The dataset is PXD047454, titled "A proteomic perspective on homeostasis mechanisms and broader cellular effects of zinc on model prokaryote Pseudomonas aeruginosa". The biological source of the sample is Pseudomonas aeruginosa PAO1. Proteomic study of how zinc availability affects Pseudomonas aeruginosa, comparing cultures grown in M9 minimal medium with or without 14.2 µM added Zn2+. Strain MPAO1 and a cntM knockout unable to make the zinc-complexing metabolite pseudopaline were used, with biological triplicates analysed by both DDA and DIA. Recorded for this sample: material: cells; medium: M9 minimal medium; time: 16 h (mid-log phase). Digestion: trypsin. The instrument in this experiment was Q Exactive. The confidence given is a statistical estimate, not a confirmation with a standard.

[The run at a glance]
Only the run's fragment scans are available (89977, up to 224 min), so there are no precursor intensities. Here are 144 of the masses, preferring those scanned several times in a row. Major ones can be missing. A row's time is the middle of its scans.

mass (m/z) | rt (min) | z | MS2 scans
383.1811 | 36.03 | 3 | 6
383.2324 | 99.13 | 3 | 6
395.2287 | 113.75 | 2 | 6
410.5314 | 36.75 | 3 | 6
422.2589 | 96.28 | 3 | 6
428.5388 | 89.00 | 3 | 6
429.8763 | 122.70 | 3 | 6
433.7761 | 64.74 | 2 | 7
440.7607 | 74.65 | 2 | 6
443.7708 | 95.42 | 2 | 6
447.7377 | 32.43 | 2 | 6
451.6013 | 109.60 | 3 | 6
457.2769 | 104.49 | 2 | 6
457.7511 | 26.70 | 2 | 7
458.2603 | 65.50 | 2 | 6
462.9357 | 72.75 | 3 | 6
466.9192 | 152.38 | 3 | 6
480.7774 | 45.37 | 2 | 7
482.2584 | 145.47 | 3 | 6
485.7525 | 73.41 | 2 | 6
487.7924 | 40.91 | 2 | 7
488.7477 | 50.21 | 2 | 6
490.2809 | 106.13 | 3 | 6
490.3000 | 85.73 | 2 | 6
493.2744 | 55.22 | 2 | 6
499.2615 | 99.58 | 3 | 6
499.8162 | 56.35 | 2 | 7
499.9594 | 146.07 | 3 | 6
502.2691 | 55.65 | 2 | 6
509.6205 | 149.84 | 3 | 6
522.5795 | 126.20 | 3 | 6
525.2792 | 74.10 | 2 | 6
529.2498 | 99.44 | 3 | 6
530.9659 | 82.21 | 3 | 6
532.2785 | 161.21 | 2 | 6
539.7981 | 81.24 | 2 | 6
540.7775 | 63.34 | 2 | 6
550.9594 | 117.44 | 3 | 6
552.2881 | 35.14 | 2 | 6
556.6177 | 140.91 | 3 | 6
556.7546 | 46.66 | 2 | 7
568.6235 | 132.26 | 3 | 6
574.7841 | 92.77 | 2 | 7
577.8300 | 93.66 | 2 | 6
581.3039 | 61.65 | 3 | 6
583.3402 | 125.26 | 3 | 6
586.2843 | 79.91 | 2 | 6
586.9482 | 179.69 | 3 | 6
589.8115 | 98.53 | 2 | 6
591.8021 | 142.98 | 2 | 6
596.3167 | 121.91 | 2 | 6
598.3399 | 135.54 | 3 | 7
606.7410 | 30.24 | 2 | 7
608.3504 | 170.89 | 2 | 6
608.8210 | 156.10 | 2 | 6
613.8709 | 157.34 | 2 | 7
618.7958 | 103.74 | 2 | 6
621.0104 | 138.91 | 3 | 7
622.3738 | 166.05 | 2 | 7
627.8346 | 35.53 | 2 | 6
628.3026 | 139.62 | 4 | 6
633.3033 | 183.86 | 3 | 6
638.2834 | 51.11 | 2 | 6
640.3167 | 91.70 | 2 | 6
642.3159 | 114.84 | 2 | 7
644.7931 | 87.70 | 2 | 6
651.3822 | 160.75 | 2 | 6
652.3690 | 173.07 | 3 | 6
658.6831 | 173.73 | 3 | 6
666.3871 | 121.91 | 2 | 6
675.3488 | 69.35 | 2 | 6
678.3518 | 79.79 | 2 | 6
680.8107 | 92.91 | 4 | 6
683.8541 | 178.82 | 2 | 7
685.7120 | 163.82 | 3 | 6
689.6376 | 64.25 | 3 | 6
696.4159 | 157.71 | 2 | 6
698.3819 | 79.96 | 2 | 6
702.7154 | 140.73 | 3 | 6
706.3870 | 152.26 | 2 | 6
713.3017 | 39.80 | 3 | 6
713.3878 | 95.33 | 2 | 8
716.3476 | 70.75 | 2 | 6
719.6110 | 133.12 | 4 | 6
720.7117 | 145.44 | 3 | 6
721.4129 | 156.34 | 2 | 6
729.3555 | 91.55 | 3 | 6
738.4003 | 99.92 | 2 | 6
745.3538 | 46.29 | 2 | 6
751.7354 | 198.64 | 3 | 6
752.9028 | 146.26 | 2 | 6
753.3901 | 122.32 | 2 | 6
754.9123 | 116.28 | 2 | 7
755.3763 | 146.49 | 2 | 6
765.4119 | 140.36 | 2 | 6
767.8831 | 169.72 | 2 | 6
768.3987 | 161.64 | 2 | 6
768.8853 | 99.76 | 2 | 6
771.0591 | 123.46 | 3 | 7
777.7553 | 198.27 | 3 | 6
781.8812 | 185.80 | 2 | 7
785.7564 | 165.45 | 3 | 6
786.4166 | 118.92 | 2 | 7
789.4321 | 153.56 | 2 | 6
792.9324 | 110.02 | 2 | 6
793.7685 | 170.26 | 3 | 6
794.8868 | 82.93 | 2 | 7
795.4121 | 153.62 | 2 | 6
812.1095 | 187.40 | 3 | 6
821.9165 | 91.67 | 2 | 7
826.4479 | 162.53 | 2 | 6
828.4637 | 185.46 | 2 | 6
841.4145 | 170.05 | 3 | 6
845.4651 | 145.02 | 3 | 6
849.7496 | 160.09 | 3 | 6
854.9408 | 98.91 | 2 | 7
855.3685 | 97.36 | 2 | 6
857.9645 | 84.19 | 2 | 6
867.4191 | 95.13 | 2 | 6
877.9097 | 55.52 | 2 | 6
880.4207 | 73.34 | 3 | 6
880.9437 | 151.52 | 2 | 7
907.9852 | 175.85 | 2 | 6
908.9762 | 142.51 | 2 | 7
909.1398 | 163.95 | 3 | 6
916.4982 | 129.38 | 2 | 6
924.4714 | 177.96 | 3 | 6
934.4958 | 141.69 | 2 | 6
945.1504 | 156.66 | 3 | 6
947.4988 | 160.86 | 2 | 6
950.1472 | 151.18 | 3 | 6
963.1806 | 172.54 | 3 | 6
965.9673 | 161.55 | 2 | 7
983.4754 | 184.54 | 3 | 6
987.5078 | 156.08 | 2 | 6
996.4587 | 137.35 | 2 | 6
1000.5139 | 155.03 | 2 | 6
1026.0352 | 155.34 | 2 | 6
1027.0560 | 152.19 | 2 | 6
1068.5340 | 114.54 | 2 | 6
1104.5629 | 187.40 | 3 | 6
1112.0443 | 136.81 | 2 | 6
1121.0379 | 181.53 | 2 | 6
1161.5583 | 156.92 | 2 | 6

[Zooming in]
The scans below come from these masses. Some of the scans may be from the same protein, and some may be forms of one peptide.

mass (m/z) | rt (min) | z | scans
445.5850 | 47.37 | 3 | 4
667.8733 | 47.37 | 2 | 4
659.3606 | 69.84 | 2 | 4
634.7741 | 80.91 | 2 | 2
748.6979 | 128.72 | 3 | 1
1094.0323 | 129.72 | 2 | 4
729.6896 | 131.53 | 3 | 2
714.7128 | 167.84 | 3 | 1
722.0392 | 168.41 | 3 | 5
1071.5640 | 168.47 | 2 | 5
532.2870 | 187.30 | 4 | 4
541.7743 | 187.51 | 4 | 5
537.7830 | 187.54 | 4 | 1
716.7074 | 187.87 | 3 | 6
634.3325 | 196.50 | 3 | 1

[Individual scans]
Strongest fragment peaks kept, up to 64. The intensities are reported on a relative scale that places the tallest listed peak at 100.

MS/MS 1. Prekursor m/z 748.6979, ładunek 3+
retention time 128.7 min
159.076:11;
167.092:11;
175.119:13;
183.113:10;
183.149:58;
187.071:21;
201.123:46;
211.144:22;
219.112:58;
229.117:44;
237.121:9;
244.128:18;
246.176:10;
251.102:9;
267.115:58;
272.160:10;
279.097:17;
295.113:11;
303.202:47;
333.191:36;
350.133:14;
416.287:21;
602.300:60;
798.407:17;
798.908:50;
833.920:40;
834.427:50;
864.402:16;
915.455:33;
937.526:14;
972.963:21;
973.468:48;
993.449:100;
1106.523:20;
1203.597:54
Interpreted peaks: 246.176 y2 +VK; 303.202 y3 +G; 416.287 y4 +I; 937.526 y9; 798.407 y14^2+; 833.920 y15^2+ +A; 915.455 y16^2+ +Y; 972.963 y17^2+ +D; 187.071 b2 +AD; 159.076 a2; 272.160 a3; 350.133 internal DYA; 834.427 y15^2+ isotope; 973.468 y17^2+ isotope
Candidate: ADIDYATYEAH(cam)TTYGVIGVK [unlikely, 35%]

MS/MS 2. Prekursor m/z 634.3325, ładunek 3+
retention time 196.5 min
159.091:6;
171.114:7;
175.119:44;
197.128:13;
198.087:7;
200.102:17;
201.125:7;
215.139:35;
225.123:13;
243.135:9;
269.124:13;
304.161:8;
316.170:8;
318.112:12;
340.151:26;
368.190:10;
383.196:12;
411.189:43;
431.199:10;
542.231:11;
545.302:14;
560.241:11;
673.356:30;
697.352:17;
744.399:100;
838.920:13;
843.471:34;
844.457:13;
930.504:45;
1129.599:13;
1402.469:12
Interpreted peaks: 175.119 y1 +R; 304.161 y2 +E; 545.302 y4 +QL; 673.356 y5 +Q; 744.399 y6 +A; 843.471 y7 +V; 930.504 y8 +S; 1129.599 y10 +AQ; 243.135 b2 +EL; 560.241 b5 +DAM; 225.123 b2-H2O; 340.151 b3-H2O; 411.189 b4-H2O; 542.231 b5-H2O; 215.139 a2; 171.114 internal VA; 200.102 internal AQ; 316.170 internal AML; 318.112 internal DAM; 431.199 internal LDAM
Candidate: ELDAMLVAQSVAQQLER [confident, 99%]

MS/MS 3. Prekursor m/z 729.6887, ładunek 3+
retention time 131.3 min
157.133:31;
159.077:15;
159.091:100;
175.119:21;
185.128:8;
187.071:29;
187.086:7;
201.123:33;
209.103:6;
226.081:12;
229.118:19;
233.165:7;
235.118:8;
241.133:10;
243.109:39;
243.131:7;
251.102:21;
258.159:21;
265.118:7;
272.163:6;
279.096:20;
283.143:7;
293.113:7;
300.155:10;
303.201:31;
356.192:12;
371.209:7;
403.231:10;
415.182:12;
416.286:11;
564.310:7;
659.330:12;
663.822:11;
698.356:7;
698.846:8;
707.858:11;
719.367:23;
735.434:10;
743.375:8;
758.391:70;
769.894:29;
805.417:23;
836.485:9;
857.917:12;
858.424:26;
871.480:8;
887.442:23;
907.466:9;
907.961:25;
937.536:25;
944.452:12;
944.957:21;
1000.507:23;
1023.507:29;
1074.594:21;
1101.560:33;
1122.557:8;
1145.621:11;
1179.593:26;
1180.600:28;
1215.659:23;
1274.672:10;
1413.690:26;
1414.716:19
Interpreted peaks: 303.201 y3 +GVK; 416.286 y4 +I; 735.434 y7 +YGV; 836.485 y8 +T; 937.536 y9 +T; 1074.594 y10 +H; 1145.621 y11 +A; 1274.672 y12 +E; 719.367 y13^2+ +Y; 769.894 y14^2+ +T; 805.417 y15^2+ +A; 944.452 y17^2+ +DY; 187.071 b2 +AD; 300.155 b3 +I; 415.182 b4 +D; 564.310 y11-H2O^2+; 159.077 a2; 272.163 a3; 944.957 y17^2+ isotope
Candidate: ADIDYATYEAHTTYGVIGVK [confident, 99%]
Likely interfering peptide: ALWVTEAPHGVYETQVVER (3+, m/z 728.71): 175.119 y1; 185.128 b2; 371.209 b3; 403.231 y3; 1023.507 y8; 1179.593 y10

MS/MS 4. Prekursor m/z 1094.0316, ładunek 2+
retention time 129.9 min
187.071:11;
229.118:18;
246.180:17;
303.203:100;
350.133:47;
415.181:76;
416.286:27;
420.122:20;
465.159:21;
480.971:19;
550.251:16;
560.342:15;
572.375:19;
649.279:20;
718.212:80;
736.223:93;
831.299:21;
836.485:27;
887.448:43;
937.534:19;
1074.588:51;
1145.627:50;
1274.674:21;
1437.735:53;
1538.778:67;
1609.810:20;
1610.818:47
Same neutral mass as scan 3, in a different charge state. Shared peaks include that scan's b4, y3, y4, y8, y9, y10, y11 and y12.
Interpreted peaks: 246.180 y2 +VK; 303.203 y3 +G; 416.286 y4 +I; 572.375 y6 +GV; 836.485 y8 +TY; 937.534 y9 +T; 1074.588 y10 +H; 1145.627 y11 +A; 1274.674 y12 +E; 1437.735 y13 +Y; 1538.778 y14 +T; 1609.810 y15 +A; 187.071 b2 +AD; 415.181 b4 +ID; 649.279 b6 +YA; 229.118 internal DI; 350.133 internal DYA
Candidate: ADIDYATYEAHTTYGVIGVK [confident, 99%]

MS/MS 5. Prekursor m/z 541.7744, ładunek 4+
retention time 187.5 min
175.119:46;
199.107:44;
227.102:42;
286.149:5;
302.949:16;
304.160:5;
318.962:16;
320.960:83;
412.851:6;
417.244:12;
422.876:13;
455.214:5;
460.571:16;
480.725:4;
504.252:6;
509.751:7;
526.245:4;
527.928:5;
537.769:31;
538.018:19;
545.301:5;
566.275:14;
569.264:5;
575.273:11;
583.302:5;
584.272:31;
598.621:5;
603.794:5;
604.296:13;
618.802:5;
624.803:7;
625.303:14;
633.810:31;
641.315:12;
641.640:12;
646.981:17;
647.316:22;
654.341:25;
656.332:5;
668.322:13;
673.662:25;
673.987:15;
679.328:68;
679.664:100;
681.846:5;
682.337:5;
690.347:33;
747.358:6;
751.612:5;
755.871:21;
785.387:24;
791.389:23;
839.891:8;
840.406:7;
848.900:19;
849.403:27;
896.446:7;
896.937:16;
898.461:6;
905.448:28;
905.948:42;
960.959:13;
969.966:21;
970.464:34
Interpreted peaks: no ion series assigned
Candidate: no confident match

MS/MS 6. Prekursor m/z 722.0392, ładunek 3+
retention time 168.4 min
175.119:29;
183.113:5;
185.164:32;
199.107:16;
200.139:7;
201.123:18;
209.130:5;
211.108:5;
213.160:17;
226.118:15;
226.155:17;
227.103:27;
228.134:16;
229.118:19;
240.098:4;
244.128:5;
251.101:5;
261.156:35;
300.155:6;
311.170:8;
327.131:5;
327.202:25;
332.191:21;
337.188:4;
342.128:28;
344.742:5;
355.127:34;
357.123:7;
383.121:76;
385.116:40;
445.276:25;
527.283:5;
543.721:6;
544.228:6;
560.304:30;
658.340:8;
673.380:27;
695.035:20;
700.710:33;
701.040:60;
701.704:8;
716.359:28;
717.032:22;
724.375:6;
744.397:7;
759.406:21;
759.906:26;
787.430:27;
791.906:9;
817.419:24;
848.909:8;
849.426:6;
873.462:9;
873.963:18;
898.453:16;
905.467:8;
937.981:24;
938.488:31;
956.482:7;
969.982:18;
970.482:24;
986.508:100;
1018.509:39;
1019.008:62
Interpreted peaks: no ion series assigned
Candidate: unassigned

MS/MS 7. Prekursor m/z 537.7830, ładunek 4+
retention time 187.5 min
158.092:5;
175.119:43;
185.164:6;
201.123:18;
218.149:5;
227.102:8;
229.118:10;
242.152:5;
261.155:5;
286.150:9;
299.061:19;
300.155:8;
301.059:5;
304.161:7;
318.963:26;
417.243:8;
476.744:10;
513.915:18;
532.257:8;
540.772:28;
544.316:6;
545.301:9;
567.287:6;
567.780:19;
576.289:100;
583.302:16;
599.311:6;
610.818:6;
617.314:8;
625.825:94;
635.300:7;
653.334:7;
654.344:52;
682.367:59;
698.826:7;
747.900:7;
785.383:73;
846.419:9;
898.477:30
Interpreted peaks: no ion series assigned
Candidate: none found

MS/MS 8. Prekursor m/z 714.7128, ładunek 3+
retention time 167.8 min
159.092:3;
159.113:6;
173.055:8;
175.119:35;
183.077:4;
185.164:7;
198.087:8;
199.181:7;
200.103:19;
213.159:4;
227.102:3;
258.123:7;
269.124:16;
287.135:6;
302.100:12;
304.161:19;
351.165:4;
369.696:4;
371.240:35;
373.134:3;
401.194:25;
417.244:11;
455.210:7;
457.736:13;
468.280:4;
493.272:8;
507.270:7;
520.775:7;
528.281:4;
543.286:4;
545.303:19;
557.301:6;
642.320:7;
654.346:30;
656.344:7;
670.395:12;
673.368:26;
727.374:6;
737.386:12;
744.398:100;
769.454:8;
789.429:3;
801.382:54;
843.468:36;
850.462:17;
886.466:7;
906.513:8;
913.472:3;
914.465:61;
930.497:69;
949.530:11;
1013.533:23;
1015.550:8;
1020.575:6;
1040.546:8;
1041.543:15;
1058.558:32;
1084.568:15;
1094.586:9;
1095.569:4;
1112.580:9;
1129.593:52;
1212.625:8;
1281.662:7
Against scan 2, the neutral mass is about 241.14 Da heavier. Shared peaks include scan 2's y1, y2, y4, y5, y6, y7, y8 and y10. Moved by the same mass: that scan's b5 to 801.382 (b7 here).
Interpreted peaks: 175.119 y1 +R; 304.161 y2 +E; 417.244 y3 +L; 545.303 y4 +Q; 673.368 y5 +Q; 744.398 y6 +A; 843.468 y7 +V; 930.497 y8 +S; 1058.558 y9 +Q; 1129.593 y10 +A; 468.280 b4; 654.346 b6 +DA; 801.382 b7 +M(ox); 401.194 b7^2+; 914.465 b8 +L; 457.736 b8^2+; 1013.533 b9 +V; 507.270 b9^2+; 1084.568 b10 +A; 1212.625 b11 +Q; 287.135 y2-NH3; 528.281 y4-NH3; 727.374 y6-NH3; 913.472 y8-NH3; 1040.546 y9-H2O; 520.775 y9-H2O^2+; 737.386 b7-CH4SO; 850.462 b8-CH4SO; 949.530 b9-CH4SO; 1020.575 b10-CH4SO; 1281.662 b12-H2O; 886.466 a8; 185.164 internal LV-CO; 200.103 internal AQ; 213.159 internal LV; 227.102 internal PE; 455.210 internal PELD
Candidate: KPELDAM(ox)LVAQSVAQQLER [confident, 99%]
Likely interfering peptide: DGEAWLLGSHITPLTTASTHVIADPVR (4+, m/z 715.13): 173.055 b2; 302.100 b3; 371.240 y3; 373.134 b4; 557.301 y5; 769.454 y7; 906.513 y8

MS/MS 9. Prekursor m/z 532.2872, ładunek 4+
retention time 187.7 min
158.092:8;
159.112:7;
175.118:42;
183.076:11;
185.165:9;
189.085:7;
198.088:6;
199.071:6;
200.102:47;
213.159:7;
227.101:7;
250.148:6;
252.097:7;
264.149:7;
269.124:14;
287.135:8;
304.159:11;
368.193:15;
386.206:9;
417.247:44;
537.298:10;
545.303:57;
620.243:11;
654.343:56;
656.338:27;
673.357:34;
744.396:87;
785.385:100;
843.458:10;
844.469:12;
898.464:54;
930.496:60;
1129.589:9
Relative to scan 8, the neutral mass is about 16.00 Da lighter. Recurring here: that scan's y2, y3, y4, y5, y6, y7, y8 and y10. Shifted by that mass: that scan's b7 to 785.385, b8 to 898.464.
Interpreted peaks: 175.118 y1 +R; 304.159 y2 +E; 417.247 y3 +L; 545.303 y4 +Q; 673.357 y5 +Q; 744.396 y6 +A; 843.458 y7 +V; 930.496 y8 +S; 1129.589 y10 +AQ; 654.343 b6; 785.385 b7 +M; 898.464 b8 +L; 158.092 y1-NH3; 287.135 y2-NH3; 264.149 y4-H2O^2+; 656.338 y5-NH3; 185.165 internal LV-CO; 200.102 internal AQ; 213.159 internal LV; 227.101 internal PE
Candidate: KPELDAMLVAQSVAQQLER [confident, 99%]

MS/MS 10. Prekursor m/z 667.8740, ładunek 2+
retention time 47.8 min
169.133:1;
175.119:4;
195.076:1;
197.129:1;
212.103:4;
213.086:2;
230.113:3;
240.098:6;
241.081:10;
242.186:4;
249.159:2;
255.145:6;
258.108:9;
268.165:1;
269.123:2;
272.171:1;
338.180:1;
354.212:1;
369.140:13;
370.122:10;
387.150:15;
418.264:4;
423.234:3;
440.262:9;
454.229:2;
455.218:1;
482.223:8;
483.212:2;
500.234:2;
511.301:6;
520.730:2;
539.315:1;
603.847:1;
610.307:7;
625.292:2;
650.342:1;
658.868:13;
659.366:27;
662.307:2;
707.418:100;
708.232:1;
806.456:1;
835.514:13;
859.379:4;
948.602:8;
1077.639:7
Interpreted peaks: 175.119 y1 +R; 272.171 y2 +P; 440.262 y4 +PA; 511.301 y5 +A; 707.418 y7 +PV; 354.212 y7^2+; 835.514 y8 +K; 418.264 y8^2+; 948.602 y9 +L; 1077.639 y10 +E; 603.847 y11^2+ +E; 258.108 b2 +QE; 387.150 b3 +E; 500.234 b4 +L; 255.145 y2-NH3; 423.234 y4-NH3; 240.098 b2-H2O; 241.081 b2-NH3; 369.140 b3-H2O; 370.122 b3-NH3; 482.223 b4-H2O; 483.212 b4-NH3; 230.113 a2; 658.868 precursor-H2O^2+; 659.366 precursor-NH3^2+; 169.133 internal PV-CO; 197.129 internal PV; 242.186 internal LK; 268.165 internal PVA
Candidate: QEELKPVAPAPR [confident, 99%]

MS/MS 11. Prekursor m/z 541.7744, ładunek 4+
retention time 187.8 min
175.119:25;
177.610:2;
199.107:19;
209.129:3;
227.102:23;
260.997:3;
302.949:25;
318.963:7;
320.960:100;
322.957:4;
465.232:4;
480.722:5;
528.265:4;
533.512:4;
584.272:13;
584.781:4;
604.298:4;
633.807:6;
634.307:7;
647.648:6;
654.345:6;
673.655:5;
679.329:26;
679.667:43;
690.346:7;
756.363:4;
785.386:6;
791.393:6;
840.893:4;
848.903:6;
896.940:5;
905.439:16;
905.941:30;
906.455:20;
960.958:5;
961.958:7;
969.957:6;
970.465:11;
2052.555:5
Compared with scan 9, the neutral mass is about 37.95 Da heavier. Recurring here: that scan's b6, b7 and y1.
Interpreted peaks: 175.119 y1 +R; 584.272 y10^2+; 633.807 y11^2+ +V; 690.346 y12^2+ +L; 791.393 y14^2+ +AM; 848.903 y15^2+ +D; 905.439 y16^2+ +L; 969.957 y17^2+ +E; 654.345 b6; 785.386 b7 +M; 896.940 y16-NH3^2+; 960.958 y17-H2O^2+; 209.129 b2-NH3; 634.307 y11^2+ isotope; 905.941 y16^2+ isotope; 970.465 y17^2+ isotope
Candidate: KPELDAMLVAQSVAQQLER, carrying a calcium ion in place of two protons (+37.947 Da) at an undetermined site [probable, 90%]

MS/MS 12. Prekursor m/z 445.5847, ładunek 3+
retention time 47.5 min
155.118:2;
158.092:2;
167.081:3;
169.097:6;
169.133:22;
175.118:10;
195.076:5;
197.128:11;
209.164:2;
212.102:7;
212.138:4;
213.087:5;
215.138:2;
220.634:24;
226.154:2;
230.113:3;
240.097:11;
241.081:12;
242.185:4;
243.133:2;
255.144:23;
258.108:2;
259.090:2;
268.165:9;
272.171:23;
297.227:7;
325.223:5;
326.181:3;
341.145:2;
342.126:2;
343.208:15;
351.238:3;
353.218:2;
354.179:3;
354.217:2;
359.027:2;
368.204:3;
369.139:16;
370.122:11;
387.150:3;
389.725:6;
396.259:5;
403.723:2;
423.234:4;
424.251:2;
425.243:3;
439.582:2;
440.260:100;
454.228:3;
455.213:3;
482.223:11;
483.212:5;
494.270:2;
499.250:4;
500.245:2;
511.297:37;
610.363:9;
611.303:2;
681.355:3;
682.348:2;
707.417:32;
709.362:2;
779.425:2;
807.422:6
Same neutral mass as scan 10, at another charge and at about the same time. Shared peaks include that scan's b2, b3, y1, y2, y4, y5 and y7.
Interpreted peaks: 175.118 y1 +R; 272.171 y2 +P; 343.208 y3 +A; 440.260 y4 +P; 220.634 y4^2+; 511.297 y5 +A; 610.363 y6 +V; 707.417 y7 +P; 258.108 b2 +QE; 387.150 b3 +E; 158.092 y1-NH3; 255.144 y2-NH3; 326.181 y3-NH3; 423.234 y4-NH3; 494.270 y5-NH3; 240.097 b2-H2O; 241.081 b2-NH3; 369.139 b3-H2O; 370.122 b3-NH3; 482.223 b4-H2O; 611.303 b5-NH3; 807.422 b7-NH3; 403.723 b7-H2O^2+; 230.113 a2; 439.582 precursor-H2O^3+; 169.097 internal AP; 169.133 internal PV-CO; 197.128 internal PV; 215.138 internal EL-CO; 226.154 internal KP; 242.185 internal LK; 243.133 internal EL; 259.090 internal EE; 268.165 internal PVA; 325.223 internal KPV; 396.259 internal KPVA
Candidate: QEELKPVAPAPR [confident, 99%]

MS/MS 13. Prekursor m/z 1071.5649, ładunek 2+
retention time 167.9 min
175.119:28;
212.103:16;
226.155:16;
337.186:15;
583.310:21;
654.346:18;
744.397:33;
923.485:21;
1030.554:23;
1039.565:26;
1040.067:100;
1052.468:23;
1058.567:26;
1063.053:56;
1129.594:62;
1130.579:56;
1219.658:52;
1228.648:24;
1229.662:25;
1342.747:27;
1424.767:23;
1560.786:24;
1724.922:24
The same neutral mass as scan 8, in a different charge state and at about the same time. Shared peaks include scan 8's b6, y1, y6, y9 and y10.
Interpreted peaks: 175.119 y1 +R; 744.397 y6; 1058.567 y9 +QSV; 1129.594 y10 +A; 226.155 b2 +KP; 583.310 b5 +ELD; 654.346 b6 +A; 337.186 b3-H2O; 1039.565 precursor-CH4SO^2+; 1063.053 precursor-NH3^2+
Candidate: KPELDAM(ox)LVAQSVAQQLER [probable, 90%]

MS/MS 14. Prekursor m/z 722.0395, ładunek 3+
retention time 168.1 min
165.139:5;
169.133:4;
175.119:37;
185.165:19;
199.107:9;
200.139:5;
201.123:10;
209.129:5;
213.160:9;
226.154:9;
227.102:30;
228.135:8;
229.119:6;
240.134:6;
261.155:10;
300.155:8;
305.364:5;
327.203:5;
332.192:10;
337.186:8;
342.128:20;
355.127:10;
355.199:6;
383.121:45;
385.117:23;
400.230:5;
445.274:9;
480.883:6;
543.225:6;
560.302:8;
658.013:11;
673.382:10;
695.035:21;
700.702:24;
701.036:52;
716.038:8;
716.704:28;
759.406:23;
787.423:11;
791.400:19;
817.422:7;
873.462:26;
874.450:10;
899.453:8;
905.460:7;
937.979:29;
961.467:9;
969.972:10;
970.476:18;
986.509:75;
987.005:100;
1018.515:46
Interpreted peaks: no ion series assigned
Candidate: not identified

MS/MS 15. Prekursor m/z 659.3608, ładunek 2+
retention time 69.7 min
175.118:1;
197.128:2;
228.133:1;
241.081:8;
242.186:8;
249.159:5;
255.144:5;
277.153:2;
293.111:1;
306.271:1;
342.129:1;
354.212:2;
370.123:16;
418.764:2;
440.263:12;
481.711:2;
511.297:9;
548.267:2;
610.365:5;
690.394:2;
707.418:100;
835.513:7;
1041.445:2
Compared with scan 12, the neutral mass is about 17.03 Da lighter. The peaks in common include scan 12's y1, y4, y5, y6 and y7. Moved by the same mass: that scan's b2 to 241.081, b3 to 370.123.
Interpreted peaks: 175.118 y1 +R; 440.263 y4 +PAP; 511.297 y5 +A; 610.365 y6 +V; 707.418 y7 +P; 354.212 y7^2+; 835.513 y8 +K; 241.081 b2 +(pyro)-QE; 370.123 b3 +E; 255.144 y2-NH3; 690.394 y7-NH3; 342.129 a3; 197.128 internal PV; 242.186 internal LK
Candidate: (pyro)-QEELKPVAPAPR [confident, 99%]

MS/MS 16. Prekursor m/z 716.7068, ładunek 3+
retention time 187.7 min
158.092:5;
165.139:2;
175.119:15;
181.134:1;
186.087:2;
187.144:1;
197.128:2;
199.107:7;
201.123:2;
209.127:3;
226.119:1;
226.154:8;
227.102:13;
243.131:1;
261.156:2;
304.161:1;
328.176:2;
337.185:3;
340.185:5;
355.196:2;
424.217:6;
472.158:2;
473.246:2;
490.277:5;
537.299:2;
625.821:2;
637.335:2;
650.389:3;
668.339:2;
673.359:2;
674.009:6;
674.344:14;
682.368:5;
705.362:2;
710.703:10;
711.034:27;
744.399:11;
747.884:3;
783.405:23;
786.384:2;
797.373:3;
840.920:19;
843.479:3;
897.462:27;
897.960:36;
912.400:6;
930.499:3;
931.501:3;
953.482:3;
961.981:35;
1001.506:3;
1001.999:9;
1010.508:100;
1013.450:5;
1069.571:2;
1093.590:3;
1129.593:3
Interpreted peaks: no ion series assigned
Candidate: unknown

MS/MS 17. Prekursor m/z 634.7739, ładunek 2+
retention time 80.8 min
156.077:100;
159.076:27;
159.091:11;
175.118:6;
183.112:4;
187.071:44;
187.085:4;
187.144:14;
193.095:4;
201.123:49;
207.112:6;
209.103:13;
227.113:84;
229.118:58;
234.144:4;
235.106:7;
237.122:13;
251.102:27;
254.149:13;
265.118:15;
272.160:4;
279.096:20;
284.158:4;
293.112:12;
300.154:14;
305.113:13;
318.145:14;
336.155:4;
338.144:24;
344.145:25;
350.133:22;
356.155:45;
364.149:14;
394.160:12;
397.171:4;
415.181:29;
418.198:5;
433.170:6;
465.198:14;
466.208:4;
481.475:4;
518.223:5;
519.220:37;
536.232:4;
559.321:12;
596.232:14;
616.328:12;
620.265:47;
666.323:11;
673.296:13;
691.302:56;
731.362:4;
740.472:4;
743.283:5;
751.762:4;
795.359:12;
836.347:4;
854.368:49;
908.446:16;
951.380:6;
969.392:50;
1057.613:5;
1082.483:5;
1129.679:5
Relative to scan 3, the neutral mass is about 918.51 Da lighter. Recurring here: that scan's b2, b3 and b4. Shifted by that mass: scan 3's y11 to 227.113 (y2 here), y12 to 356.155 (y3 here).
Interpreted peaks: 156.077 y1 +H; 227.113 y2 +A; 356.155 y3 +E; 519.220 y4 +Y; 620.265 y5 +T; 691.302 y6 +A; 854.368 y7 +Y; 969.392 y8 +D; 1082.483 y9 +I; 187.071 b2 +AD; 300.154 b3 +I; 415.181 b4 +D; 209.103 y2-H2O; 338.144 y3-H2O; 673.296 y6-H2O; 836.347 y7-H2O; 951.380 y8-H2O; 397.171 b4-H2O; 159.076 a2; 272.160 a3; 201.123 internal DI-CO; 207.112 internal YA-CO; 229.118 internal DI; 235.106 internal YA; 237.122 internal TY-CO; 251.102 internal DY-CO; 265.118 internal TY; 279.096 internal DY; 293.112 internal YE; 318.145 internal YAT-H2O; 336.155 internal YAT; 344.145 internal DID; 350.133 internal DYA; 364.149 internal YEA; 394.160 internal TYE; 465.198 internal ATYE
Candidate: ADIDYATYEAH [confident, 99%]

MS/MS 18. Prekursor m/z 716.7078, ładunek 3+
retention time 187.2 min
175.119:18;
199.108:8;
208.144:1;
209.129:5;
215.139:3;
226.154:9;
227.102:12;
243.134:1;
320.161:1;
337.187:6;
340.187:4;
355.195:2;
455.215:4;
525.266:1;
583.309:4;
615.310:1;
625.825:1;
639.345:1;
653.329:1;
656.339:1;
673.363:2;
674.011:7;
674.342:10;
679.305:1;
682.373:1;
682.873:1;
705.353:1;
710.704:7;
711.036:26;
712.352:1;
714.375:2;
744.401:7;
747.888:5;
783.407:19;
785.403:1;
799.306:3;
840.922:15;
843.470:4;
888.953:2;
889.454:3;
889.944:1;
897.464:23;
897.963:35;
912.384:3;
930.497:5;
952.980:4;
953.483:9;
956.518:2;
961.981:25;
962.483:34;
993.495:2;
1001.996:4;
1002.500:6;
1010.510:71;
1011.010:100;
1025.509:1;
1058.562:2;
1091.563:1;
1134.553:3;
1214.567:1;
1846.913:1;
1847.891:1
Interpreted peaks: no ion series assigned
Candidate: unidentified

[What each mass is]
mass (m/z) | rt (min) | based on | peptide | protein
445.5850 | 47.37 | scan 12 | QEELKPVAPAPR | rpsC
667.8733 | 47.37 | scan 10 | QEELKPVAPAPR | rpsC
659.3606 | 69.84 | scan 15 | (pyro)-QEELKPVAPAPR | rpsC
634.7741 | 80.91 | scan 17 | ADIDYATYEAH | rpsC
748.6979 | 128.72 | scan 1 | ADIDYATYEAH(cam)TTYGVIGVK (only a guess) | rpsC, if the peptide is right
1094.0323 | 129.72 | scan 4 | ADIDYATYEAHTTYGVIGVK | rpsC
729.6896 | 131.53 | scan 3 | ADIDYATYEAHTTYGVIGVK | rpsC
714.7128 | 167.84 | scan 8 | KPELDAM(ox)LVAQSVAQQLER | rpsC
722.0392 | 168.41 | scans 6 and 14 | no label | -
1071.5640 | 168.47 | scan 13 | KPELDAM(ox)LVAQSVAQQLER | rpsC
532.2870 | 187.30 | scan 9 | KPELDAMLVAQSVAQQLER | rpsC
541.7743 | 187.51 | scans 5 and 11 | KPELDAMLVAQSVAQQLER plus a calcium ion in place of two protons (+37.947 Da), site not determined | rpsC
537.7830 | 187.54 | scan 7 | no label | -
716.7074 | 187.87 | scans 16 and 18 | no label | -
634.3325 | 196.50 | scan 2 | ELDAMLVAQSVAQQLER | rpsC

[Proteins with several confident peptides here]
- Scans 2, 3, 4, 8, 9, 10, 11, 12, 13, 15 and 17: 5 peptides of Small ribosomal subunit protein uS3 (rpsC, Q9HWE1). These scans cover residues 108-126, 180-199 and 212-223 of its 228 residues. Scan 1 may belong here too.